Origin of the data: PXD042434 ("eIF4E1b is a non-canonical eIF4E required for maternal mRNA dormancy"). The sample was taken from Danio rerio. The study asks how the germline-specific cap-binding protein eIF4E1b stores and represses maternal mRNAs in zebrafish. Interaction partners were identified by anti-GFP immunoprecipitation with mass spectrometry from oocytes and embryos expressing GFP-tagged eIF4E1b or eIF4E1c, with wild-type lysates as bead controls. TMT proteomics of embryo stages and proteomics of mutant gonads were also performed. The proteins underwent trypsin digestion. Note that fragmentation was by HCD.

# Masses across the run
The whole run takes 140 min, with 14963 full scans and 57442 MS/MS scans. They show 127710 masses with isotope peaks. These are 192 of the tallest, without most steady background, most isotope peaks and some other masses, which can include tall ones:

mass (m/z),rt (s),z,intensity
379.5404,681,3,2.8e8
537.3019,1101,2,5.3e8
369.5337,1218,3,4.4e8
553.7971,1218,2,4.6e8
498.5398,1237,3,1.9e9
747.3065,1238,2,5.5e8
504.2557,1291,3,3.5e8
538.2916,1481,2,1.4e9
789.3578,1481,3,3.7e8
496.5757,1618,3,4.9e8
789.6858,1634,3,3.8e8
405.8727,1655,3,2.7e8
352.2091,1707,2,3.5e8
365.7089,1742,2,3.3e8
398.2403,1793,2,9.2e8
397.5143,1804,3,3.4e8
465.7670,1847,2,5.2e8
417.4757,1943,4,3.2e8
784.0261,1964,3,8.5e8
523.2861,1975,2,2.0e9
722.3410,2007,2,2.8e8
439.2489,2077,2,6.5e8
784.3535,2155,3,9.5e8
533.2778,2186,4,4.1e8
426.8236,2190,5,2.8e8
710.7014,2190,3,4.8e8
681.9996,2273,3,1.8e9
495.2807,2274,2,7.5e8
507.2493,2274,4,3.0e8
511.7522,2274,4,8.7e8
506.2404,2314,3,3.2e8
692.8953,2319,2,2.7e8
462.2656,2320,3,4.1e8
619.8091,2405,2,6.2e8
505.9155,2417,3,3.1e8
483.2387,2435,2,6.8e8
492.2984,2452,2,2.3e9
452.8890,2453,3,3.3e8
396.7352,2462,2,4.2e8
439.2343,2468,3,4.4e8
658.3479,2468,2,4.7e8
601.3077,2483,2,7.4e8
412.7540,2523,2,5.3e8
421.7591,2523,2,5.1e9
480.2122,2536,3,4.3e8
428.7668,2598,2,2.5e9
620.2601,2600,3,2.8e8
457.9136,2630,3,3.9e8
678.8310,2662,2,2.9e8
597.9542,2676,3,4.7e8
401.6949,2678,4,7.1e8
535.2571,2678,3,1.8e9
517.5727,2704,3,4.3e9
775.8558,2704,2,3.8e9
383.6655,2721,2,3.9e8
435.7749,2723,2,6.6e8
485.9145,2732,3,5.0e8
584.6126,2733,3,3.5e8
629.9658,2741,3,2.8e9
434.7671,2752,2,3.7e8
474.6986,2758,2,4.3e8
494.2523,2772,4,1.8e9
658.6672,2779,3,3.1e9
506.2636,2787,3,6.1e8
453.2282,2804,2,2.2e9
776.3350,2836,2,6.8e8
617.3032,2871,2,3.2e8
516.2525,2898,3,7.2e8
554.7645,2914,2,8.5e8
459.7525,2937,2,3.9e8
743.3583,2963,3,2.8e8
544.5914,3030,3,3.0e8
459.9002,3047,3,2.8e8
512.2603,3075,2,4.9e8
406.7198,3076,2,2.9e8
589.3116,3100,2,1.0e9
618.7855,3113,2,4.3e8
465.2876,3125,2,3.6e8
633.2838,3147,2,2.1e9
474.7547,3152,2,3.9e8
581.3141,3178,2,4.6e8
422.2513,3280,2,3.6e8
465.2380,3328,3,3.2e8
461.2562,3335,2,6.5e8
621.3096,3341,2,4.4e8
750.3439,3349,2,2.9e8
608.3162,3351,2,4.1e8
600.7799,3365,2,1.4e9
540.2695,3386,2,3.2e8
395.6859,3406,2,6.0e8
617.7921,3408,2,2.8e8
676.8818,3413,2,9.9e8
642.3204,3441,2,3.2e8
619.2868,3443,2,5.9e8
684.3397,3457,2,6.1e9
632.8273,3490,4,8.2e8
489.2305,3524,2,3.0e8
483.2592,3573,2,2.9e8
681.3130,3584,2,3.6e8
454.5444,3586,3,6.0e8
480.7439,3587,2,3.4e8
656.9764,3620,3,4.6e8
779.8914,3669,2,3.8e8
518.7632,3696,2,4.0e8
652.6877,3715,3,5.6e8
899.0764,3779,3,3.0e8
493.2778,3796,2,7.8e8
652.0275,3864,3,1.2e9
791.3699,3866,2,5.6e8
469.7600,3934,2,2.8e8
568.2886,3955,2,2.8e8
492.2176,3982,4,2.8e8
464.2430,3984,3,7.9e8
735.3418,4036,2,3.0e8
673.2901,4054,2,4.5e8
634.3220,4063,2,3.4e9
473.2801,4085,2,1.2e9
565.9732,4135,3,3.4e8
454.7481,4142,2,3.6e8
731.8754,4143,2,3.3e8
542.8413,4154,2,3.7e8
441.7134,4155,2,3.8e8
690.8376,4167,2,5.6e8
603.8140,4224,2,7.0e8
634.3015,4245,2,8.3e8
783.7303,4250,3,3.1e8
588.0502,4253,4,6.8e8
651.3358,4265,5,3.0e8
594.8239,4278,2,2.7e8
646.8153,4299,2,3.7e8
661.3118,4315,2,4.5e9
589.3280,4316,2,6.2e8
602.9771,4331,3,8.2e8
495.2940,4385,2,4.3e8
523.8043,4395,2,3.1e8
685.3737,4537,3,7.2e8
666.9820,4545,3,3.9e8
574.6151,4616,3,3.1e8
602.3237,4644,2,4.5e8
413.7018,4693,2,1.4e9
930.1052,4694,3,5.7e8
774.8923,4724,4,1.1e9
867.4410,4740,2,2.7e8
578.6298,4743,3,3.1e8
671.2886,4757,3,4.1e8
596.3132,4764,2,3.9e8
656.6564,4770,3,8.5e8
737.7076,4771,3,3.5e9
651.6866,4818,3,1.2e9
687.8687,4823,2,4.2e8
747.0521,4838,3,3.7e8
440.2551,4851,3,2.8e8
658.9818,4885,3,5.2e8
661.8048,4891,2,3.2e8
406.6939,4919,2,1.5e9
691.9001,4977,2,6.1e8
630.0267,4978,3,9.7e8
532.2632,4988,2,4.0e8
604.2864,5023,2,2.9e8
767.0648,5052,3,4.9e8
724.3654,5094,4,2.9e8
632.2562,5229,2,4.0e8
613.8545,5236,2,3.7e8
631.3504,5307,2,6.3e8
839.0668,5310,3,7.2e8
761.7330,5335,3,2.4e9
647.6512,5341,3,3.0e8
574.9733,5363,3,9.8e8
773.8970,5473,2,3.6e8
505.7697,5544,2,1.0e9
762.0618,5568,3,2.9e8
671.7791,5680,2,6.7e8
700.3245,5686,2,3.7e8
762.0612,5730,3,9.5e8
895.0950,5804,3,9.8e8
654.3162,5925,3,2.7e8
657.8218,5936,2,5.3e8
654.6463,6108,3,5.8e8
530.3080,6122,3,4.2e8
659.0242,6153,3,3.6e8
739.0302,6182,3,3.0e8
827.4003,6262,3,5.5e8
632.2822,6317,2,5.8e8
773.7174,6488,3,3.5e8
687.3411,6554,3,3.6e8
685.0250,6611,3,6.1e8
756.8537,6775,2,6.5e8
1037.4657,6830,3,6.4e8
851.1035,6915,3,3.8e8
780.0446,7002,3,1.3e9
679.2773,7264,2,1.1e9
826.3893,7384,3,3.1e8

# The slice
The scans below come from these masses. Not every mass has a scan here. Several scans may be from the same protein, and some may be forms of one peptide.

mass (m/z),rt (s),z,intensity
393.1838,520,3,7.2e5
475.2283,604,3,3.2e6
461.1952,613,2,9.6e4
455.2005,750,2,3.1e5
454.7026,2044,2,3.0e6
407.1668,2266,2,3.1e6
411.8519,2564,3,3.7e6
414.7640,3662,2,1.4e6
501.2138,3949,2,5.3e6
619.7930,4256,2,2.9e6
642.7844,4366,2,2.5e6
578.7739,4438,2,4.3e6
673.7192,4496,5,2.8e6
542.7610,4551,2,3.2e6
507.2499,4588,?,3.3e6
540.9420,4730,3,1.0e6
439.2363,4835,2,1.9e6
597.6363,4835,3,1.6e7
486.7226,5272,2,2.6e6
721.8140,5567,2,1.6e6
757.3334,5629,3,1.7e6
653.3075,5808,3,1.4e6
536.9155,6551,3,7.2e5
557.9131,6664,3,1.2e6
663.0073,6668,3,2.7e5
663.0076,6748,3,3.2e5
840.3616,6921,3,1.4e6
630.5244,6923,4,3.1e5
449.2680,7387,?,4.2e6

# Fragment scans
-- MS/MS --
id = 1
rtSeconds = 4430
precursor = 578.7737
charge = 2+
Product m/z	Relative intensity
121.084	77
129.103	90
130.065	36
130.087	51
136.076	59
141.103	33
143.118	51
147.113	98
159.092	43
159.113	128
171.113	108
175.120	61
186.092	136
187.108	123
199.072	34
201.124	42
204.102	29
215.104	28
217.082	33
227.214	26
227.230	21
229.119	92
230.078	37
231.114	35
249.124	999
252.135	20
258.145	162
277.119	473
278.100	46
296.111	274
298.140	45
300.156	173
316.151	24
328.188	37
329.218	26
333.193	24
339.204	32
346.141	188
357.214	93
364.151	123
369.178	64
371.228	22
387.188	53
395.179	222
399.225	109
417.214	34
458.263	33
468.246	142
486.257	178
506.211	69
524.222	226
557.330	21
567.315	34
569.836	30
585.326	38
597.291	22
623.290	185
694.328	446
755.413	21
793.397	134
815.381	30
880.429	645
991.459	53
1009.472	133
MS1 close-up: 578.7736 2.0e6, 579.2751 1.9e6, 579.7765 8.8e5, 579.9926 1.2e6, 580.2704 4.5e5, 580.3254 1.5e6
Fragment annotation: y1-18 at 129.10, y1-17 at 130.09, internal VA-28 at 143.12, y1 at 147.11, internal SV-28 at 159.11, internal VA at 171.11, internal SV at 187.11, internal ES-18 at 199.07, internal VE-28 at 201.12, internal ES at 217.08, internal VE at 229.12, a2 at 249.12, internal SVA at 258.15, b2 at 277.12, y2-18 at 278.10, y2 at 296.11, internal ESV-18 at 298.14, internal AVE at 300.16, internal ESV at 316.15, internal VEV at 328.19, b3-18 at 346.14, internal SVAV at 357.21, b3 at 364.15, internal ESVA at 387.19, y3 at 395.18, internal VAVE at 399.23, y4-18 at 506.21, y4 at 524.22, y5 at 623.29, y6 at 694.33, y7 at 793.40, y8 at 880.43, y9-18 at 991.46, y9 at 1009.47
Top hit: FESVAVEVC[+45.9877]K
Probability: 0.90
Protein: Golgi apparatus protein 1 (glg1a, A0A8M1PU45)

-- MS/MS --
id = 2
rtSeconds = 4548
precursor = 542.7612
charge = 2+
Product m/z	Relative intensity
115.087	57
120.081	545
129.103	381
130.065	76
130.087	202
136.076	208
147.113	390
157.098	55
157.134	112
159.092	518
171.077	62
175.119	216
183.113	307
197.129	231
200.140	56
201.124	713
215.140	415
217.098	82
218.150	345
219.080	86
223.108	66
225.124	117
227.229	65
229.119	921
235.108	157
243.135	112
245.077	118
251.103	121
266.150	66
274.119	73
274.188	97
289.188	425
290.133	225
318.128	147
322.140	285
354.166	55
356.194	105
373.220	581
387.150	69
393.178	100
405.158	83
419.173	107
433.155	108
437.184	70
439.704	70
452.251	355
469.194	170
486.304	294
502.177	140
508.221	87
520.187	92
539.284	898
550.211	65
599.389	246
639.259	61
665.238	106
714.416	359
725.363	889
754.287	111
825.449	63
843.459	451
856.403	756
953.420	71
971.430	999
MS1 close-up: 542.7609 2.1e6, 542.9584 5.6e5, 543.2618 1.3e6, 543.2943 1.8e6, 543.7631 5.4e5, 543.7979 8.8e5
Fragment annotation: y1-18 at 129.10, y1-17 at 130.09, Y immonium at 136.08, y1 at 147.11, W immonium at 159.09, y2-18 at 200.14, a2 at 201.12, y2 at 218.15, internal SY-28 at 223.11, b2 at 229.12, internal YA at 235.11, internal SY at 251.10, internal WS at 274.12, y3 at 289.19, internal MW-28 at 290.13, internal MW at 318.13, internal SYA at 322.14, internal MWS-18 at 387.15, internal SYAA at 393.18, internal MWS at 405.16, internal WSY-18 at 419.17, internal DMW at 433.16, internal WSY at 437.18, y4 at 452.25, internal WSYA at 508.22, internal DMWS at 520.19, y5 at 539.28, y6 at 725.36, y7 at 856.40, y8-18 at 953.42, y8 at 971.43
Top hit: IDMWSYAAK
Probability: 0.99
Protein: Golgi apparatus protein 1 (glg1a, A0A8M1PU45)
Probable co-eluting peptide: ELEDLLPTR, 2+, precursor 543.30. Ions: y1 at 175.12, b2 at 243.14, y3 at 373.22, y4 at 486.30, y5 at 599.39, y6 at 714.42, y7 at 843.46

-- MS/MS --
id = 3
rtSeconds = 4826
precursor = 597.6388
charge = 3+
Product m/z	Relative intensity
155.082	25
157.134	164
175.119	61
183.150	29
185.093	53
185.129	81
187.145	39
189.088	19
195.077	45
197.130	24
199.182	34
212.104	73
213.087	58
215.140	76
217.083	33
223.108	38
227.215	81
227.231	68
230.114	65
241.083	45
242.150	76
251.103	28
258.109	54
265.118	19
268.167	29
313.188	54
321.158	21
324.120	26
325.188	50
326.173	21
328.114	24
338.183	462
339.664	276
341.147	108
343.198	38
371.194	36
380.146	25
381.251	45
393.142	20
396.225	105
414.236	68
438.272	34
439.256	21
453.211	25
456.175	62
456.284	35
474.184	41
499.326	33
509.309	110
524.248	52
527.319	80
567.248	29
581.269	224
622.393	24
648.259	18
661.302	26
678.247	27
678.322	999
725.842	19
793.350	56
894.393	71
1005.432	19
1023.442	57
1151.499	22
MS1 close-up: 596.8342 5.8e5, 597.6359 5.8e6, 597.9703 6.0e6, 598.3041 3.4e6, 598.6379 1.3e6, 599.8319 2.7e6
Fragment annotation: internal PG at 155.08, a2 at 157.13, y1 at 175.12, internal DP-28 at 185.09, b2 at 185.13, internal TL-28 at 187.15, internal TD-28 at 189.09, internal TL-18 at 197.13, internal QT-18 at 212.10, internal DP at 213.09, internal TL at 215.14, internal TD at 217.08, internal QT at 230.11, internal LQ at 242.15, internal QE at 258.11, b3 at 313.19, y2-17 at 321.16, internal LQT-18 at 325.19, y2 at 338.18, y6^2 at 339.66, internal DPGA at 341.15, internal LQT at 343.20, internal IQE at 371.19, b4-18 at 396.23, b4 at 414.24, y3 at 453.21, internal LQTL at 456.28, internal QETD at 474.18, a5 at 499.33, b5-18 at 509.31, y4 at 524.25, b5 at 527.32, y10-18^2 at 567.25, y5 at 581.27, b6-18 at 622.39, y6-17 at 661.30, y6 at 678.32, y7 at 793.35, y8 at 894.39, y9-18 at 1005.43, y9 at 1023.44, y10 at 1151.50
Top hit: ALQTLIQETDPGADYR
Probability: 0.99
Protein: Golgi apparatus protein 1 (glg1a, A0A8M1PU45)

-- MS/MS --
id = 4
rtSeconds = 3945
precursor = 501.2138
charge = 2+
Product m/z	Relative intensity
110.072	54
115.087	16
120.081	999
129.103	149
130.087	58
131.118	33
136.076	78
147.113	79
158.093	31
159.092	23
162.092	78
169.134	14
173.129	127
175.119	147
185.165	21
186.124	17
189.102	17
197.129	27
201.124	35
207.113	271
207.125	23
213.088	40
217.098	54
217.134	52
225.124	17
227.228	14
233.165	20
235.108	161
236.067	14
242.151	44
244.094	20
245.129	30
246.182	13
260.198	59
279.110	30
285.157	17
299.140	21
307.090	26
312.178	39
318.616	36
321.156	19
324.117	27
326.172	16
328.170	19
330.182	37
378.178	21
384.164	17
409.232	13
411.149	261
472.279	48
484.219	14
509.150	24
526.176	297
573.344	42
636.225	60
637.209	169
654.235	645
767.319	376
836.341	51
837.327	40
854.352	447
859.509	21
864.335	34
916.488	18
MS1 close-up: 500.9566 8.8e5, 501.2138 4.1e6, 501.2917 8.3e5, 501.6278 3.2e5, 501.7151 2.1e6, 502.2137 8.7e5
Fragment annotation: F immonium at 120.08, y1-17 at 158.09, internal SI-28 at 173.13, y1 at 175.12, internal SI at 201.12, a2 at 207.11, b2-18 at 217.10, b2 at 235.11, internal IQ at 242.15, internal QD at 244.09, y2-17 at 307.09, y5-18^2 at 318.62, y2 at 324.12, b3-18 at 330.18, y6^2 at 384.16, y3 at 411.15, y4-17 at 509.15, y4 at 526.18, y5-18 at 636.23, y5-17 at 637.21, y5 at 654.24, y6 at 767.32, y7-18 at 836.34, y7-17 at 837.33, y7 at 854.35
Top hit: FSIQDSC[+45.9877]R
Probability: 0.90
Protein: Golgi apparatus protein 1 (glg1a, A0A8M1PU45)

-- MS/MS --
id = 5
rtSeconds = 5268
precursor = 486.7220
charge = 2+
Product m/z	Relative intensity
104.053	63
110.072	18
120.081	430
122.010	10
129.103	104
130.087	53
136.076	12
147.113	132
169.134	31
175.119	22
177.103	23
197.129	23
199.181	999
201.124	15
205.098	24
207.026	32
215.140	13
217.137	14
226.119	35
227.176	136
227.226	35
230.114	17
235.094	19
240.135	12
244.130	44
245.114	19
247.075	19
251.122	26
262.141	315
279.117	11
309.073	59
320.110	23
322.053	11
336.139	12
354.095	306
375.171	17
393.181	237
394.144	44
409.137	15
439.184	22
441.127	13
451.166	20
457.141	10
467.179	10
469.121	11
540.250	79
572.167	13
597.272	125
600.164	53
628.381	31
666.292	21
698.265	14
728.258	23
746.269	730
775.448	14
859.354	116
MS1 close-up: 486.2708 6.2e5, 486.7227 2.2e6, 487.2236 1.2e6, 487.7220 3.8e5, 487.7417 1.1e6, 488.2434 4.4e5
Fragment annotation: M immonium at 104.05, F immonium at 120.08, y1-18 at 129.10, y1-17 at 130.09, y1 at 147.11, internal GF-28 at 177.10, a2 at 199.18, internal GF at 205.10, internal C[+45.9877]G at 207.03, b2 at 227.18, y2-18 at 244.13, y2-17 at 245.11, internal MD at 247.08, internal FM-28 at 251.12, y2 at 262.14, internal FM at 279.12, internal IC[+45.9877]G at 320.11, internal GFM at 336.14, internal C[+45.9877]GF at 354.10, y3-18 at 375.17, y3 at 393.18, internal FMD at 394.14, internal GFMD at 451.17, internal IC[+45.9877]GF at 467.18, y4 at 540.25, y5 at 597.27, y6-18 at 728.26, y6 at 746.27, y7 at 859.35
Top hit: LIC[+45.9877]GFMDK
Probability: 0.90
Protein: Golgi apparatus protein 1 (glg1a, A0A8M1PU45)

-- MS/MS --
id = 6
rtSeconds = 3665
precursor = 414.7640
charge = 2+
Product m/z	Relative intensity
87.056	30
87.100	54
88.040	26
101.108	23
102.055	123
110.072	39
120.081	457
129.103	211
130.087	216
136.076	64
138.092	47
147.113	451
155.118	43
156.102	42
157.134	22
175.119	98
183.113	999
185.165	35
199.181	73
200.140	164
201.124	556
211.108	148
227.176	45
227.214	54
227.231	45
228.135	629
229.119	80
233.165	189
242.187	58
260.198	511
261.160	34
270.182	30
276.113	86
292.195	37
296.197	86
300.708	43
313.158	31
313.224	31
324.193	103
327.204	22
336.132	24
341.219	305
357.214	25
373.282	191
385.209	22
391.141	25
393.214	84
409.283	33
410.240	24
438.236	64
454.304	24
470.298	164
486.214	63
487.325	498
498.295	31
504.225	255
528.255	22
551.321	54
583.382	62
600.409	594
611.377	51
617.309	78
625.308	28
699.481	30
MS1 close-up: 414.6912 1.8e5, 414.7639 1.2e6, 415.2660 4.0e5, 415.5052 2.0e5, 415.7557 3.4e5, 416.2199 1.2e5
Fragment annotation: N immonium at 87.06, K immonium at 101.11, a1 at 102.06, y1-18 at 129.10, y1-17 at 130.09, y1 at 147.11, internal IL-28 at 199.18, internal LN-28 at 200.14, a2 at 201.12, b2-18 at 211.11, internal IL at 227.18, internal LN at 228.14, b2 at 229.12, y2-18 at 242.19, y2 at 260.20, y5-17^2 at 292.20, y5^2 at 300.71, b3-18 at 324.19, internal VLN at 327.20, internal LNI at 341.22, y3 at 373.28, b4-18 at 438.24, internal LNIL at 454.30, y4-17 at 470.30, y4 at 487.33, b5-18 at 551.32, y5-17 at 583.38, y5 at 600.41, y6 at 699.48
Top hit: EVLNILK
Probability: 0.99
Protein: Golgi apparatus protein 1 (glg1a, A0A8M1PU45)

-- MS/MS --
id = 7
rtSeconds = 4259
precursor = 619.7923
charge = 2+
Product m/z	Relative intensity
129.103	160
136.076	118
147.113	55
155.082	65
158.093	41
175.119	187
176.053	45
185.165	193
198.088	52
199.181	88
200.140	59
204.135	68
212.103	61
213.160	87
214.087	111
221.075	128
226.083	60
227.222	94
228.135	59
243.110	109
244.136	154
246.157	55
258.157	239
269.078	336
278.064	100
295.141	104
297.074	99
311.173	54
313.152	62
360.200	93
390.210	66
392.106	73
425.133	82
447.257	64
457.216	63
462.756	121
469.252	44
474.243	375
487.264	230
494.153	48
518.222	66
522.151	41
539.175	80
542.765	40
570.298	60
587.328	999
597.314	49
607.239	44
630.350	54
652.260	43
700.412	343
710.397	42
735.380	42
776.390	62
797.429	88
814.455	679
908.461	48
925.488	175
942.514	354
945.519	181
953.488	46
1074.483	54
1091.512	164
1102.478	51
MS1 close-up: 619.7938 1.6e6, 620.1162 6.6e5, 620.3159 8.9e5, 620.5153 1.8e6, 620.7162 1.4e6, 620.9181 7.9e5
Fragment annotation: y1-17 at 158.09, y1 at 175.12, internal NI-28 at 200.14, internal NI at 228.14, internal QN at 243.11, y2 at 246.16, a2 at 269.08, internal C[+45.9877]Q at 278.06, b2 at 297.07, y3 at 360.20, internal C[+45.9877]QN at 392.11, b3 at 425.13, y4-17 at 457.22, y4 at 474.24, b4-17 at 522.15, b4 at 539.18, y5-17 at 570.30, y5 at 587.33, b5 at 652.26, y6 at 700.41, y7-17 at 797.43, y7 at 814.46, y8-17 at 925.49, y8 at 942.51, y9-17 at 1074.48, y9 at 1091.51
Top hit: FC[+45.9877]QNILNNAR
Probability: 0.90
Protein: Golgi apparatus protein 1 (glg1a, A0A8M1PU45)

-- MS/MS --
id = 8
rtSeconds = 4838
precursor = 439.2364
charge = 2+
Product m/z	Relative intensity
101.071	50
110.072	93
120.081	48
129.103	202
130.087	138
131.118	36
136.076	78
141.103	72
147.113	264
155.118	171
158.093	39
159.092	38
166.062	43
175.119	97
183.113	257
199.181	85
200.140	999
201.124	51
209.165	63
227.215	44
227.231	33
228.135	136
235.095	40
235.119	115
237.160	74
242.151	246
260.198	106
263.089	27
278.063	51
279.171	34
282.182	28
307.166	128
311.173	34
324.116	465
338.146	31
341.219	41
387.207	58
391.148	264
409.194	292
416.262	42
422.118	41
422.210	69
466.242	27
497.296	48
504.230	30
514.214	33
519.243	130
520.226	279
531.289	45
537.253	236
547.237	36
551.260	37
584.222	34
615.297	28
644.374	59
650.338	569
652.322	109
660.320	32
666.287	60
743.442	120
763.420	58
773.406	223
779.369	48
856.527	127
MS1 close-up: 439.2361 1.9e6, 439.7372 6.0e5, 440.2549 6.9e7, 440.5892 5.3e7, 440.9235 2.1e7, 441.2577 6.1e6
Fragment annotation: Q immonium at 101.07, y1-18 at 129.10, y1-17 at 130.09, y1 at 147.11, a2 at 200.14, b2 at 228.14, internal C[+45.9877]L-28 at 235.10, internal LQ at 242.15, y2 at 260.20, internal C[+45.9877]L at 263.09, internal QC[+45.9877] at 278.06, b3 at 341.22, internal LQC[+45.9877] at 391.15, y3 at 409.19, internal LLQC[+45.9877] at 504.23, y4-18 at 519.24, y4-17 at 520.23, y4 at 537.25, y5 at 650.34, y6 at 763.42
Top hit: NLLQC[+45.9877]LK
Probability: 0.90
Protein: Golgi apparatus protein 1 (glg1a, A0A8M1PU45)

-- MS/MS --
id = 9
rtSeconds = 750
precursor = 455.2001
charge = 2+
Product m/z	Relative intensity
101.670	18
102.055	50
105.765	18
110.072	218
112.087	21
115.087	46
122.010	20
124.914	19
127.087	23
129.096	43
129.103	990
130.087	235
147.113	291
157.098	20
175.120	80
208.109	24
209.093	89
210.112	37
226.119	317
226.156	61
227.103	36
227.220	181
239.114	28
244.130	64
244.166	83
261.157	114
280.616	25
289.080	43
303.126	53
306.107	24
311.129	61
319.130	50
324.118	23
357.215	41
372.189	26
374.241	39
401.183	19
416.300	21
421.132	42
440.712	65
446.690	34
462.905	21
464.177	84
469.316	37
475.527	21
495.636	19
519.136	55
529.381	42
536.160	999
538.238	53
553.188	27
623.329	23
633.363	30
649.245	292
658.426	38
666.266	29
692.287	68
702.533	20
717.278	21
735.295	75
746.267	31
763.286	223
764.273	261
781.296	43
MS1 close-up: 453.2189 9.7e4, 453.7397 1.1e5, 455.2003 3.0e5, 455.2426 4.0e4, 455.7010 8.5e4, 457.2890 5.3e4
Fragment annotation: R-17 immonium at 112.09, a1 at 122.01, y1-18 at 129.10, y1-17 at 130.09, y1 at 147.11, y2-17 at 244.13, y2 at 261.16, b2-17 at 289.08, b2 at 306.11, y3-17 at 357.22, y6-17^2 at 372.19, y3 at 374.24, b3 at 421.13, precursor-17^2 at 446.69, b4-17 at 519.14, b4 at 536.16, b5 at 649.25, a6 at 735.30, b6-17 at 746.27, b6 at 763.29
Top hit: C[+45.9877]RDDINK
Probability: 0.90
Protein: Golgi apparatus protein 1 (glg1a, A0A8M1PU45)

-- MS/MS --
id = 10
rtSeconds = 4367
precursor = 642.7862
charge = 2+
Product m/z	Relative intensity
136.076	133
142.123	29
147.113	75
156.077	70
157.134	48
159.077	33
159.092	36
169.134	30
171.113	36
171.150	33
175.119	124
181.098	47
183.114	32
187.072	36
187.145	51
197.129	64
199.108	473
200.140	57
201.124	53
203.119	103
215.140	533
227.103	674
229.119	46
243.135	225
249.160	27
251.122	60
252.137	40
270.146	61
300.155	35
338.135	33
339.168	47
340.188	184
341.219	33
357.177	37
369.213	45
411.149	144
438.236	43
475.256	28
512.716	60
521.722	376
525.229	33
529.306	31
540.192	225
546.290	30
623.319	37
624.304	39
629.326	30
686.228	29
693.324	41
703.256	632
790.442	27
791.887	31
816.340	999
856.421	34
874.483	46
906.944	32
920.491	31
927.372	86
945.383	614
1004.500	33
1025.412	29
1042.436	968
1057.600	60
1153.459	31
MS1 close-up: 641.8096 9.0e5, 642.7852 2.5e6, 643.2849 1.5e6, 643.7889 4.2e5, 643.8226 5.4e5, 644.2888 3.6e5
Fragment annotation: Y immonium at 136.08, y1 at 175.12, internal EP-28 at 199.11, a2 at 215.14, internal EP at 227.10, b2 at 243.14, b3 at 340.19, y3 at 411.15, y8-18^2 at 512.72, y8^2 at 521.72, y4 at 540.19, y5-17 at 686.23, y5 at 703.26, y6 at 816.34, y7-18 at 927.37, y7 at 945.38, y8-17 at 1025.41, y8 at 1042.44, y9-18 at 1153.46
Top hit: LEPELYESC[+45.9877]R
Probability: 0.90
Protein: Golgi apparatus protein 1 (glg1a, A0A8M1PU45)

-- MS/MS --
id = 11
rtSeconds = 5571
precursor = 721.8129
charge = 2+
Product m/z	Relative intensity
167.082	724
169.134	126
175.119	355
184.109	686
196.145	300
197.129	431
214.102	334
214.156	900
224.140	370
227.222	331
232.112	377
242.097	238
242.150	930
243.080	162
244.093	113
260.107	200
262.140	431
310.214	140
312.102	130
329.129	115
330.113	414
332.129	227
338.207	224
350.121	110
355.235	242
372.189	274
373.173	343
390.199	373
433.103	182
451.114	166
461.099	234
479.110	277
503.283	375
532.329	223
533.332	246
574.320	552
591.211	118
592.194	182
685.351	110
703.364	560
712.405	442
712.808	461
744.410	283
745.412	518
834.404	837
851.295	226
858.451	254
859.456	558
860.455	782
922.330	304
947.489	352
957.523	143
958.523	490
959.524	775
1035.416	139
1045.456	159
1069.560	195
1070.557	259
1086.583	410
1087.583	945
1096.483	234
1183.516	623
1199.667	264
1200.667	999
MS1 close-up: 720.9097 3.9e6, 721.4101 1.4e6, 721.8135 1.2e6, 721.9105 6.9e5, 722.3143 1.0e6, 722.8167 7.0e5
Fragment annotation: a2 at 232.11, b2-18 at 242.10, b2-17 at 243.08, b2 at 260.11, y2 at 262.14, b3-18 at 329.13, b3-17 at 330.11, internal MEA at 332.13, internal SC[+45.9877]L at 350.12, y3-18 at 372.19, y3-17 at 373.17, y3 at 390.20, b4-17 at 479.11, y4 at 503.28, y5 at 574.32, b5-18 at 591.21, b5-17 at 592.19, y6-18 at 685.35, y6 at 703.36, precursor-18^2 at 712.81, y7 at 834.40, b7-18 at 851.30, b8-18 at 922.33, y8 at 947.49, b9-18 at 1035.42, y9 at 1096.48, y10 at 1183.52
Top hit: QMSC[+45.9877]LMEALQDK
Probability: 0.90
Protein: Golgi apparatus protein 1 (glg1a, A0A8M1PU45)

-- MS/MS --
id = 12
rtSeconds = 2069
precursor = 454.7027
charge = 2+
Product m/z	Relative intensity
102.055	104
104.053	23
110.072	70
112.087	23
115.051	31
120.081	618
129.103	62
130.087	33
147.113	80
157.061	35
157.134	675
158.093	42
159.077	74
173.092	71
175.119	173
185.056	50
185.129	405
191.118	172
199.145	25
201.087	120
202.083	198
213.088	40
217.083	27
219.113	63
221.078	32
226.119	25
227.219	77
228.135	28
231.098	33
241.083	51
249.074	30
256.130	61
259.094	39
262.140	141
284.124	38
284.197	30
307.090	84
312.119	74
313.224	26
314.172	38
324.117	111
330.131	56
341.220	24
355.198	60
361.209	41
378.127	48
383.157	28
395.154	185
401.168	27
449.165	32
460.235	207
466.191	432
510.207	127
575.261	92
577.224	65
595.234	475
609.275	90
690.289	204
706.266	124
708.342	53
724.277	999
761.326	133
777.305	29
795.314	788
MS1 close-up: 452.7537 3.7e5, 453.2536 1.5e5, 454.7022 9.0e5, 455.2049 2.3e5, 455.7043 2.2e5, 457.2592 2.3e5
Fragment annotation: E immonium at 102.06, R-17 immonium at 112.09, a2 at 157.13, y1-17 at 158.09, internal AE-28 at 173.09, y1 at 175.12, b2 at 185.13, internal AE at 201.09, internal EE-28 at 231.10, internal EE-18 at 241.08, internal EE at 259.09, y2-17 at 307.09, internal AEE-18 at 312.12, b3 at 314.17, y2 at 324.12, internal AEE at 330.13, y3-17 at 378.13, y3 at 395.15, internal AEEA at 401.17, y4-17 at 449.17, y4 at 466.19, y5-18 at 577.22, y5 at 595.23, y6-18 at 706.27, y6 at 724.28, y7-18 at 777.31, y7 at 795.31
Top hit: LAEEAAC[+45.9877]R
Probability: 0.90
Protein: Golgi apparatus protein 1 (glg1a, A0A8M1PU45)

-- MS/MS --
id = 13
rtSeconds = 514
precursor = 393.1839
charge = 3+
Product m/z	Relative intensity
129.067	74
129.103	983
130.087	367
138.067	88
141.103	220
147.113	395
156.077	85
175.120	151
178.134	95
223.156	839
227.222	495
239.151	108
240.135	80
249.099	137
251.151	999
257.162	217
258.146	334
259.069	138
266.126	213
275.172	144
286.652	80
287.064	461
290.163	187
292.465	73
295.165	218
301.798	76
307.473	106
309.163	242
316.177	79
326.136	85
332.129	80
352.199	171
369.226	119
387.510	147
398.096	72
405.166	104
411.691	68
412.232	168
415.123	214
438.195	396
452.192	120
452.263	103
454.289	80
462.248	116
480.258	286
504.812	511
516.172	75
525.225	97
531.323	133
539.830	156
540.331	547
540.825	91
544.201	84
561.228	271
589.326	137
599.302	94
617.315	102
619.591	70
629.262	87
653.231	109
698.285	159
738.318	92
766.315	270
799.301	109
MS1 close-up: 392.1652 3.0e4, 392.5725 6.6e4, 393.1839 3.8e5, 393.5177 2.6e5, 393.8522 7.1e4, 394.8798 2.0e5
Fragment annotation: y1-18 at 129.10, y1-17 at 130.09, y1 at 147.11, a2 at 223.16, b2 at 251.15, y2-18 at 257.16, y2-17 at 258.15, internal HC[+45.9877]-28 at 259.07, internal QH at 266.13, y2 at 275.17, internal HC[+45.9877] at 287.06, b5^2 at 309.16, b3 at 352.20, precursor-17^3 at 387.51, y6-17^2 at 405.17, y3 at 412.23, internal QHC[+45.9877] at 415.12, b7^2 at 452.19, a4 at 452.26, b4-18 at 462.25, b4 at 480.26, internal TQHC[+45.9877] at 516.17, y4-17 at 544.20, y4 at 561.23, a5 at 589.33, b5-18 at 599.30, b5 at 617.32, y5 at 698.29, a6 at 738.32, b6 at 766.32
Top hit: HLTQHC[+45.9877]HQK
Probability: 0.90
Protein: Golgi apparatus protein 1 (glg1a, A0A8M1PU45)

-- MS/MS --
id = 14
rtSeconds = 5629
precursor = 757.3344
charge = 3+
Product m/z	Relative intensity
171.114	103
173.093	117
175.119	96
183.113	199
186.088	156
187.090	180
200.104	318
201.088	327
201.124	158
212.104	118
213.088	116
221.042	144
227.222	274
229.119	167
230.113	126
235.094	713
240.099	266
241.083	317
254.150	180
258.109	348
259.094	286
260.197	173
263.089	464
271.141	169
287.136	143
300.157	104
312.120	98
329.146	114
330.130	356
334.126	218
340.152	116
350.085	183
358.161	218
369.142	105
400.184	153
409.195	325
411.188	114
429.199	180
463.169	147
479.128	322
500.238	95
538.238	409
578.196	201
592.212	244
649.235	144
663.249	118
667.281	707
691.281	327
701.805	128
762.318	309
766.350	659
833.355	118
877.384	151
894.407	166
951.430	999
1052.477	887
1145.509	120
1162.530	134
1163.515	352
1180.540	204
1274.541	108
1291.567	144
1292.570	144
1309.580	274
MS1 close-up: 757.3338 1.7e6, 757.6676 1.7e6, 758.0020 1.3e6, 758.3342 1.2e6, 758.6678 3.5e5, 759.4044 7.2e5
Fragment annotation: internal VA at 171.11, internal AE-28 at 173.09, internal GQ at 186.09, internal AQ at 200.10, internal AE at 201.09, internal EV-28 at 201.12, internal QT-18 at 212.10, internal C[+45.9877]A at 221.04, internal EV at 229.12, internal QT at 230.11, a2 at 235.09, internal QE-18 at 240.10, internal EE-18 at 241.08, internal QE at 258.11, internal EE at 259.09, y2 at 260.20, b2 at 263.09, internal AAQ at 271.14, internal QTG at 287.14, internal EVA at 300.16, internal AEE-18 at 312.12, internal AQE at 329.15, internal AEE at 330.13, b3 at 334.13, internal EEV-18 at 340.15, internal C[+45.9877]AE at 350.09, internal EEV at 358.16, internal AAQE at 400.18, y3 at 409.20, internal AEEV at 429.20, b4 at 463.17, internal C[+45.9877]AEE at 479.13, y4 at 538.24, b5 at 592.21, y5 at 667.28, b6 at 691.28, b7 at 762.32, y6 at 766.35, b8 at 833.36, y7-17 at 877.38, y7 at 894.41, y8 at 951.43, y9 at 1052.48, y10-18 at 1162.53, y10-17 at 1163.52, y10 at 1180.54, y11-18 at 1291.57, y11-18+i at 1292.57, y11 at 1309.58
Top hit: LC[+45.9877]AEEVAAQEQTGQVEEC[+45.9877]LK
Probability: 0.90
Protein: Golgi apparatus protein 1 (glg1a, A0A8M1PU45)

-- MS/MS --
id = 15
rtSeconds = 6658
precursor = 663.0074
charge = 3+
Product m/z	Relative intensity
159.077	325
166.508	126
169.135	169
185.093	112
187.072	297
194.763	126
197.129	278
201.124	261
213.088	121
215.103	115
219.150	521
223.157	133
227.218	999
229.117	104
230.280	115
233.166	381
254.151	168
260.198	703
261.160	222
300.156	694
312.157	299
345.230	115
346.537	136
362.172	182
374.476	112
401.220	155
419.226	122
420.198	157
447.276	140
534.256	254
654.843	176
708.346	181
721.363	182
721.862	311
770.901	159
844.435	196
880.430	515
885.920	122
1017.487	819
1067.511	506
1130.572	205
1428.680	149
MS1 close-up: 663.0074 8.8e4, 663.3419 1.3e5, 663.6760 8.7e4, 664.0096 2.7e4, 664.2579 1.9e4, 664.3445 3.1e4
Fragment annotation: a2 at 159.08, internal PV-28 at 169.14, internal DP-28 at 185.09, b2 at 187.07, internal PV at 197.13, internal DI-28 at 201.12, internal DP at 213.09, internal VD at 215.10, internal DI at 229.12, internal IF-28 at 233.17, y2 at 260.20, internal IF at 261.16, b3 at 300.16, internal VDP at 312.16, internal FVD at 362.17, internal PVLH at 447.28, y12-18^2 at 654.84, y6 at 708.35, y13^2 at 721.36, y13^2+i at 721.86, y14^2 at 770.90, y15^2 at 844.44, y8 at 880.43, y9 at 1017.49, y10 at 1130.57, b13 at 1428.68
Top hit: ADIFVDPVLHTAC[+45.9877]ALDIK
Probability: 0.90
Protein: Golgi apparatus protein 1 (glg1a, A0A8M1PU45)

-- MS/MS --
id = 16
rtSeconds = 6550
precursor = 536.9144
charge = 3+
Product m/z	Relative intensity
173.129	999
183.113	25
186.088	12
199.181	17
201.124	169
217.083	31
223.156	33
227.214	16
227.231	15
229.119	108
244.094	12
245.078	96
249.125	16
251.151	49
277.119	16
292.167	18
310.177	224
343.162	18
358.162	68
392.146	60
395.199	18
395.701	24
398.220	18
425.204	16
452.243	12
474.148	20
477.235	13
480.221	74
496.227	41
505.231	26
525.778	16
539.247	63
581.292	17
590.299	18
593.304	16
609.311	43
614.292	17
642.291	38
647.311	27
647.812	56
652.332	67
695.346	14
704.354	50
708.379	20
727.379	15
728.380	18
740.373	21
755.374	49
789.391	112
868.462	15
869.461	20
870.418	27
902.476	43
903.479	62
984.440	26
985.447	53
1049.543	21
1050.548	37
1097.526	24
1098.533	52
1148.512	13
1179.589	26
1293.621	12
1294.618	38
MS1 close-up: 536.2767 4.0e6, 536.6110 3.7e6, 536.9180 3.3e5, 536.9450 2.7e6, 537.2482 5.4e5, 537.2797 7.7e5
Fragment annotation: b4 at 474.15, y4 at 496.23, y5 at 609.31, y6 at 708.38
Top hit: DDNELEGQVISC[+45.9877]LK
Probability: 0.90
Protein: Golgi apparatus protein 1 (glg1a, A0A8M1PU45)
Probable co-eluting peptide: SIIDEFLHINDYK, 3+, precursor 536.28. Ions: b2 at 201.12, y2 at 310.18, y3 at 425.20, y4 at 539.25, y5 at 652.33, y6 at 789.39, y7 at 902.48, y8 at 1049.54

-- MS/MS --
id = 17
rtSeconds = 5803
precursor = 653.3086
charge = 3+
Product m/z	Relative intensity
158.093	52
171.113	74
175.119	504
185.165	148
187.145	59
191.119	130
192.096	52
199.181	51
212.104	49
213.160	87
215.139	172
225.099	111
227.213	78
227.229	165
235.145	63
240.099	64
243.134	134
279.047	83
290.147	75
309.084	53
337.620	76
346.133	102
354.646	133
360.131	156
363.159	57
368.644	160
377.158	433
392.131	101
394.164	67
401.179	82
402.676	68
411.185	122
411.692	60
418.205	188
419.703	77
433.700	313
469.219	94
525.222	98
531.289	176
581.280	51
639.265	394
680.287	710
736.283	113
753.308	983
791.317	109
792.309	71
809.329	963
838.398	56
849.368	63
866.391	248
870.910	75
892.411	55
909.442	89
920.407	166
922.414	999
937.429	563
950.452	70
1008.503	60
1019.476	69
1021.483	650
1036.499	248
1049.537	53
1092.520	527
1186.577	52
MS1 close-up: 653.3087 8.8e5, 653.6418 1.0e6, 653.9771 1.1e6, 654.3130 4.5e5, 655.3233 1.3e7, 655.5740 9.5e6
Fragment annotation: y1-17 at 158.09, internal AV at 171.11, y1 at 175.12, internal VL-28 at 185.17, internal VL at 213.16, internal LE-28 at 215.14, b2 at 225.10, internal LE at 243.13, internal EC[+45.9877] at 279.05, y2 at 290.15, b6-17^2 at 368.64, b6^2 at 377.16, internal LEC[+45.9877] at 392.13, y3-17 at 401.18, y3 at 418.21, b7^2 at 433.70, b8^2 at 469.22, b4 at 525.22, y4 at 531.29, b5 at 639.27, y5 at 680.29, b6-17 at 736.28, b6 at 753.31, y6-18 at 791.32, y6-17 at 792.31, y6 at 809.33, a7 at 838.40, b7-17 at 849.37, b7 at 866.39, b8-17 at 920.41, y7 at 922.41, b8 at 937.43, a9 at 1008.50, b9-17 at 1019.48, y8 at 1021.48, b9 at 1036.50, y9 at 1092.52
Top hit: HSWNNNLAVLEC[+45.9877]LQDR
Probability: 0.90
Protein: Golgi apparatus protein 1 (glg1a, A0A8M1PU45)

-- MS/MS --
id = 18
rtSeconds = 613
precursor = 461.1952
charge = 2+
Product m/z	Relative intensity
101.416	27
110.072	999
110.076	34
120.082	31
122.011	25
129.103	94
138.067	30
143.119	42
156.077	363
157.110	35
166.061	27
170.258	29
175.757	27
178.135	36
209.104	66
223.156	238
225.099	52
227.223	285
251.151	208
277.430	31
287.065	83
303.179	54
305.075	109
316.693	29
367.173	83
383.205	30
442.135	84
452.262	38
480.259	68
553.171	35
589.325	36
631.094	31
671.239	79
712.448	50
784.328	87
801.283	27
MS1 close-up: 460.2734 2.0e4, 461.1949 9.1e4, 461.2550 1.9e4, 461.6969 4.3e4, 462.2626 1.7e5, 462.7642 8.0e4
Compared with scan 13, the neutral mass is about 256.15 Da lighter. The peaks in common include that scan's b2 and b4. Moved by the same mass: scan 13's y3 to 156.08 (y1 here), y4 to 305.08 (y2 here), y5 to 442.14 (y3 here).
Fragment annotation: H immonium at 110.07, y1-18 at 138.07, y1 at 156.08, a2 at 223.16, b2 at 251.15, y2-18 at 287.07, y2 at 305.08, internal TQH at 367.17, y3 at 442.14, a4 at 452.26, b4 at 480.26, y4-17 at 553.17, y5 at 671.24, y6 at 784.33
Top hit: HLTQHC[+45.9877]H
Probability: 0.85
Protein: Golgi apparatus protein 1 (glg1a, A0A8M1PU45)

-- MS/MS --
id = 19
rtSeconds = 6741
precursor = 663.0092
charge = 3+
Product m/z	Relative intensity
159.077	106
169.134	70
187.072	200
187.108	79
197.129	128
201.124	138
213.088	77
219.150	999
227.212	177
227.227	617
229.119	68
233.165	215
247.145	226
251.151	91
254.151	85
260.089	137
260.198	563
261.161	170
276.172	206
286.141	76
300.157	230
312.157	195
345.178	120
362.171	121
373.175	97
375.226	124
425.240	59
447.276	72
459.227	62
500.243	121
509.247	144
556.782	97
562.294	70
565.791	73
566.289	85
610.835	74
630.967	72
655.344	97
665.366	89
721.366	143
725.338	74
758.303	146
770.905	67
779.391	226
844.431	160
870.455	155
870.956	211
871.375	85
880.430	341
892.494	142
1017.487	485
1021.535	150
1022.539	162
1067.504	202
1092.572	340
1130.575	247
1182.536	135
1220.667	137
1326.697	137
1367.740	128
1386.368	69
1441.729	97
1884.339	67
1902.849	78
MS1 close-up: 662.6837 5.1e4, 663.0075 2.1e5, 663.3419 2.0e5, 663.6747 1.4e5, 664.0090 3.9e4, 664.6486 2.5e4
Same precursor as scan 15. The peaks in common include scan 15's b3, y2, y8, y9, y10, y13^2, y14^2 and y15^2.
Fragment annotation: a2 at 159.08, b2 at 187.07, y2 at 260.20, b3 at 300.16, internal VDP at 312.16, internal FVD at 362.17, y3 at 375.23, internal DPVL at 425.24, internal PVLH at 447.28, internal FVDP at 459.23, y9-18^2 at 500.24, y9^2 at 509.25, y10-18^2 at 556.78, y10^2 at 565.79, y10^2+i at 566.29, y12-17^2 at 655.34, y13^2 at 721.37, y14^2 at 770.91, y15^2 at 844.43, y8 at 880.43, y9 at 1017.49, y10 at 1130.58, y12 at 1326.70, y13 at 1441.73
Top hit: ADIFVDPVLHTAC[+45.9877]ALDIK
Probability: 0.90
Protein: Golgi apparatus protein 1 (glg1a, A0A8M1PU45)
Probable co-eluting peptide: FVSDGIFKAELNEFLTR, 3+, precursor 662.68. Ions: b2 at 247.15, y5 at 665.37, y7 at 892.49, y8 at 1021.54, y9 at 1092.57, y10 at 1220.67, y11 at 1367.74

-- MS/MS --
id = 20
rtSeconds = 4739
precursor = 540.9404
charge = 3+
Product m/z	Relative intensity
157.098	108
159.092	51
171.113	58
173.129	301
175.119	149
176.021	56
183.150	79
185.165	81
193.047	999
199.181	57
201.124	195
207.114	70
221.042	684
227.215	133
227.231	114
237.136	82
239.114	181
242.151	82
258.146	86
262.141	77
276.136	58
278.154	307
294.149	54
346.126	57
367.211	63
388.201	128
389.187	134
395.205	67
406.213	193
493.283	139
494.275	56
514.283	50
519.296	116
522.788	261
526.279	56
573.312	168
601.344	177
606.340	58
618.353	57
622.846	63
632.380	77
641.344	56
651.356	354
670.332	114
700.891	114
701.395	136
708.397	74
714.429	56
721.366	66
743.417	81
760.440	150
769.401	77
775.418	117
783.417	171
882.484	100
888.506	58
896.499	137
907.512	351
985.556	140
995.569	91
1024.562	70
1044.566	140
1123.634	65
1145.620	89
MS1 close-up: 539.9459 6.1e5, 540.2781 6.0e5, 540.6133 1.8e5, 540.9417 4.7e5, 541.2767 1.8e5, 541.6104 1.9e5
Fragment annotation: internal VG at 157.10, internal AV at 171.11, internal VT-28 at 173.13, a2 at 193.05, internal VT at 201.12, b2 at 221.04, internal TH at 239.11, internal QL at 242.15, internal GVT at 258.15, internal FQ at 276.14, y2 at 278.15, y3-18 at 388.20, y3-17 at 389.19, internal GVTH at 395.21, y3 at 406.21, y4 at 519.30, y8^2 at 522.79, internal HFQL at 526.28, y9^2 at 573.31, y10^2 at 622.85, y5 at 632.38, y11^2 at 651.36, y12^2 at 700.89, y12^2+i at 701.40, y6-17 at 743.42, y6 at 760.44, y7 at 907.51, y8 at 1044.57, y9 at 1145.62
Top hit: C[+45.9877]AVGVTHFQLIQMK
Probability: 0.90
Protein: Golgi apparatus protein 1 (glg1a, A0A8M1PU45)

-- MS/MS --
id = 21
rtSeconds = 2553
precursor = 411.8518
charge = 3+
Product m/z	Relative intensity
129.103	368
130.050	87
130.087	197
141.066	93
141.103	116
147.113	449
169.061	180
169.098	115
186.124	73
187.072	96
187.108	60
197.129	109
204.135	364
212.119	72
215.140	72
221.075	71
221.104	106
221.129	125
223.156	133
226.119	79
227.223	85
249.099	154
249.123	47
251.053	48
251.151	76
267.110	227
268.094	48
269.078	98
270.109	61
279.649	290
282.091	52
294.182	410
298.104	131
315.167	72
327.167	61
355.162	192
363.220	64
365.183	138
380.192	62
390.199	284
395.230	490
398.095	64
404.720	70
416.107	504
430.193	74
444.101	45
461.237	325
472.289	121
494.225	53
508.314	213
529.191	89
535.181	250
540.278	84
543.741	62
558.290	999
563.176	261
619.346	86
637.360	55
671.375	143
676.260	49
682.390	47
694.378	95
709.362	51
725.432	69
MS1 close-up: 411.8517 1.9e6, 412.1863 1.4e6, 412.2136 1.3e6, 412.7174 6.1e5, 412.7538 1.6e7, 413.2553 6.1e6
Fragment annotation: y1-18 at 129.10, y1-17 at 130.09, y1 at 147.11, y2-18 at 186.12, y2-17 at 187.11, y2 at 204.14, internal PAG at 226.12, a2 at 269.08, y6^2 at 279.65, b4^2 at 282.09, y3-18 at 315.17, internal PAGE at 355.16, internal EHI at 380.19, y4 at 390.20, internal C[+45.9877]EH-18 at 398.10, y8^2 at 404.72, internal C[+45.9877]EH at 416.11, y5 at 461.24, internal C[+45.9877]EHI at 529.19, a4 at 535.18, y6-18 at 540.28, y10^2 at 543.74, y6 at 558.29, b4 at 563.18, y7 at 671.38, b5 at 676.26
Top hit: FC[+45.9877]EHIPAGEGK
Probability: 0.90
Protein: Golgi apparatus protein 1 (glg1a, A0A8M1PU45)
Probable co-eluting peptide: EGELTFK, 2+, precursor 412.21. Ions: b2 at 187.07, y2 at 294.18, y3 at 395.23, y4 at 508.31, y5 at 637.36, y6 at 694.38

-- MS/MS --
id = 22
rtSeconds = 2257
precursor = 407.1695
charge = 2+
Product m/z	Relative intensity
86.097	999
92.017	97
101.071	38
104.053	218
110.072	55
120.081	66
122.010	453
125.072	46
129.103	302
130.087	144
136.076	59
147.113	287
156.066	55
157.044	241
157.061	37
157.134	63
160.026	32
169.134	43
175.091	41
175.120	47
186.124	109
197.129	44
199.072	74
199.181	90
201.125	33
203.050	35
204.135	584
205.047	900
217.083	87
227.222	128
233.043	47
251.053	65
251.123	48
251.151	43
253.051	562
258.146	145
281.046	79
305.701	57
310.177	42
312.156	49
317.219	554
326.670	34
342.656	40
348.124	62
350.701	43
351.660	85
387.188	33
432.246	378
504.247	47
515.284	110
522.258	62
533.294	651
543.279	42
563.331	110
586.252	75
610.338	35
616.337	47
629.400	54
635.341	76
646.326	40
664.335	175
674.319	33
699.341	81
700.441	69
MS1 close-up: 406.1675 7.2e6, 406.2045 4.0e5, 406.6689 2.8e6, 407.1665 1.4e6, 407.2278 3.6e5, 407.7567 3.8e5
Fragment annotation: L/I immonium at 86.10, M immonium at 104.05, a1 at 122.01, y1-18 at 129.10, y1-17 at 130.09, y1 at 147.11, y2-18 at 186.12, internal TD-18 at 199.07, y2 at 204.14, internal TD at 217.08, a2 at 253.05, y5-18^2 at 258.15, b2 at 281.05, y3 at 317.22, internal MTD at 348.12, internal TDLG at 387.19, y4 at 432.25, y5-18 at 515.28, y5 at 533.29, y6-18 at 646.33, y6 at 664.34
Top hit: C[+45.9877]MTDLGK
Probability: 0.90
Protein: Golgi apparatus protein 1 (glg1a, A0A8M1PU45)

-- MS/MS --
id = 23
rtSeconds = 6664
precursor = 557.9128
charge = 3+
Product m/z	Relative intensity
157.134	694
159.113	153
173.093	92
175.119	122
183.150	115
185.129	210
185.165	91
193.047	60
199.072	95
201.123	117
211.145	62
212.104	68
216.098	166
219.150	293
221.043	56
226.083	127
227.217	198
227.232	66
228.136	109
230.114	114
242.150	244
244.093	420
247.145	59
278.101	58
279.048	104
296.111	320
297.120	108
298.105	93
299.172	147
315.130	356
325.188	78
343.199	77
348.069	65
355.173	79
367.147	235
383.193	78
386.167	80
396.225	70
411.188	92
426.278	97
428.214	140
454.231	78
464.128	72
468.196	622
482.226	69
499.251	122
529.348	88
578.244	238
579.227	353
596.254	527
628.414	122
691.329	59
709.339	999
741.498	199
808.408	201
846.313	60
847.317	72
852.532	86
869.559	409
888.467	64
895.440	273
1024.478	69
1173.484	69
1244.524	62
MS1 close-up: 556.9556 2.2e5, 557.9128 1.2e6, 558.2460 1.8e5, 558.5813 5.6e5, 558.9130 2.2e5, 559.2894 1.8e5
Fragment annotation: a2 at 157.13, internal TA at 173.09, b2 at 185.13, internal AC[+45.9877]-28 at 193.05, internal QT-18 at 212.10, internal NE-28 at 216.10, internal AC[+45.9877] at 221.04, internal NE-18 at 226.08, internal LN at 228.14, internal QT at 230.11, internal IQ at 242.15, internal NE at 244.09, y2-18 at 278.10, internal C[+45.9877]E at 279.05, y2 at 296.11, internal NEA-18 at 297.12, b3 at 299.17, internal NEA at 315.13, internal IQT-18 at 325.19, internal IQT at 343.20, y6^2 at 355.17, y3 at 367.15, b4-17 at 411.19, b4 at 428.21, internal NEAC[+45.9877] at 464.13, y4 at 468.20, b5-17 at 482.23, b5 at 499.25, y5-18 at 578.24, y5-17 at 579.23, y5 at 596.25, y6-18 at 691.33, y6 at 709.34, y7 at 808.41, b8-18 at 846.31, y8 at 895.44, y9 at 1024.48, y10 at 1173.48, y11 at 1244.52
Top hit: ALNEAC[+45.9877]ESVIQTAC[+45.9877]K
Probability: 0.90
Protein: Golgi apparatus protein 1 (glg1a, A0A8M1PU45)

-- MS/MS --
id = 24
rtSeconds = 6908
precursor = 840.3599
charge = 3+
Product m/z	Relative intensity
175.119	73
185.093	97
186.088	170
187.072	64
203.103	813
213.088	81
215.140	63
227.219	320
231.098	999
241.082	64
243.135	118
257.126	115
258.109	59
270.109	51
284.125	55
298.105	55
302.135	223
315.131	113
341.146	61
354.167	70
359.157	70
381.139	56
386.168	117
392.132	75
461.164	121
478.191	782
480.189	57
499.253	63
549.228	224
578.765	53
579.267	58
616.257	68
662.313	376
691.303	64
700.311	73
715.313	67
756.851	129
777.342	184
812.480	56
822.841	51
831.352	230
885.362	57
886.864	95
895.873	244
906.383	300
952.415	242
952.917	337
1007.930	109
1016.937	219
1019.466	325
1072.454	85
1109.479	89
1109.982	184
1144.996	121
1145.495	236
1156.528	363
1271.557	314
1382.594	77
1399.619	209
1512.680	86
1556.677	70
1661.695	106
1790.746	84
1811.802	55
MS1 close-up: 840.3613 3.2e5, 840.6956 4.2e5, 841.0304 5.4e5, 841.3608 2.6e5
Fragment annotation: y1 at 175.12, internal GQ at 186.09, a2 at 203.10, b2-18 at 213.09, internal EL-28 at 215.14, b2 at 231.10, internal EL at 243.14, internal AGQ at 257.13, internal QE at 258.11, b3-18 at 284.13, b3 at 302.14, internal GQE at 315.13, b4-18 at 341.15, b4 at 359.16, y3 at 381.14, internal EAGQ at 386.17, internal LEC[+45.9877] at 392.13, y4-17 at 461.16, y4 at 478.19, y5 at 549.23, y10^2 at 578.77, y10^2+i at 579.27, b6 at 616.26, y6 at 662.31, y12-18^2 at 691.30, y12^2 at 700.31, y13^2 at 756.85, y7 at 777.34, y14-17^2 at 822.84, y14^2 at 831.35, y15-18^2 at 886.86, y15^2 at 895.87, y8 at 906.38, y16^2 at 952.42, y16^2+i at 952.92, y17-18^2 at 1007.93, y17^2 at 1016.94, y9 at 1019.47, y18-17^2 at 1072.45, y19^2 at 1109.48, y19^2+i at 1109.98, y20^2 at 1145.00, y20^2+i at 1145.50, y10 at 1156.53, y11 at 1271.56, y12-17 at 1382.59, y12 at 1399.62, y14 at 1661.70, y15 at 1790.75
Top hit: TEAGQELEC[+45.9877]LQDHLEDLAPGC[+45.9877]R
Probability: 0.90
Protein: Golgi apparatus protein 1 (glg1a, A0A8M1PU45)

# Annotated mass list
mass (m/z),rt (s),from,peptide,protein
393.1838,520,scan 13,HLTQHC[+45.9877]HQK,glg1a
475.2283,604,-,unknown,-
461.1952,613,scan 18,HLTQHC[+45.9877]H,glg1a
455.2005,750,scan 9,C[+45.9877]RDDINK,glg1a
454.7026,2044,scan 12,LAEEAAC[+45.9877]R,glg1a
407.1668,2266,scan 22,C[+45.9877]MTDLGK,glg1a
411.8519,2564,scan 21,FC[+45.9877]EHIPAGEGK,glg1a
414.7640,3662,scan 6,EVLNILK,glg1a
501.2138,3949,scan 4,FSIQDSC[+45.9877]R,glg1a
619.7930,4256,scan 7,FC[+45.9877]QNILNNAR,glg1a
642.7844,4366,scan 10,LEPELYESC[+45.9877]R,glg1a
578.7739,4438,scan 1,FESVAVEVC[+45.9877]K,glg1a
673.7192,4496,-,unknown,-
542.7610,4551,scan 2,IDMWSYAAK,glg1a
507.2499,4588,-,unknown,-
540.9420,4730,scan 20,C[+45.9877]AVGVTHFQLIQMK,glg1a
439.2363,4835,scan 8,NLLQC[+45.9877]LK,glg1a
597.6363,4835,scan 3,ALQTLIQETDPGADYR,glg1a
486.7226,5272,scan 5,LIC[+45.9877]GFMDK,glg1a
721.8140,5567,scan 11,QMSC[+45.9877]LMEALQDK,glg1a
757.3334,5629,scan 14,LC[+45.9877]AEEVAAQEQTGQVEEC[+45.9877]LK,glg1a
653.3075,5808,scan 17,HSWNNNLAVLEC[+45.9877]LQDR,glg1a
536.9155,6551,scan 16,DDNELEGQVISC[+45.9877]LK,glg1a
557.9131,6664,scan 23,ALNEAC[+45.9877]ESVIQTAC[+45.9877]K,glg1a
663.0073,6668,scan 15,ADIFVDPVLHTAC[+45.9877]ALDIK,glg1a
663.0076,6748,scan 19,ADIFVDPVLHTAC[+45.9877]ALDIK,glg1a
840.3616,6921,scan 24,TEAGQELEC[+45.9877]LQDHLEDLAPGC[+45.9877]R,glg1a
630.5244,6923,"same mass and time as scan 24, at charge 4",TEAGQELEC[+45.9877]LQDHLEDLAPGC[+45.9877]R,glg1a
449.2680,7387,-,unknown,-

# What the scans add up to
- Scans 1, 2, 3, 4, 5, 6, 7, 8, 9, 10, 11, 12, 13, 14, 15, 16, 17, 18, 19, 20, 21, 22, 23 and 24: 23 peptides of Golgi apparatus protein 1 (glg1a, A0A8M1PU45). These scans cover residues 78-85, 95-110, 137-146, 198-212, 255-262, 293-303, 453-468, 472-486, 609-615, 621-642, 704-717, 788-797, 824-832, 869-875, 919-942, 986-1005, 1019-1025, 1029-1046, 1059-1070 and 1086-1094 of its 1149 residues.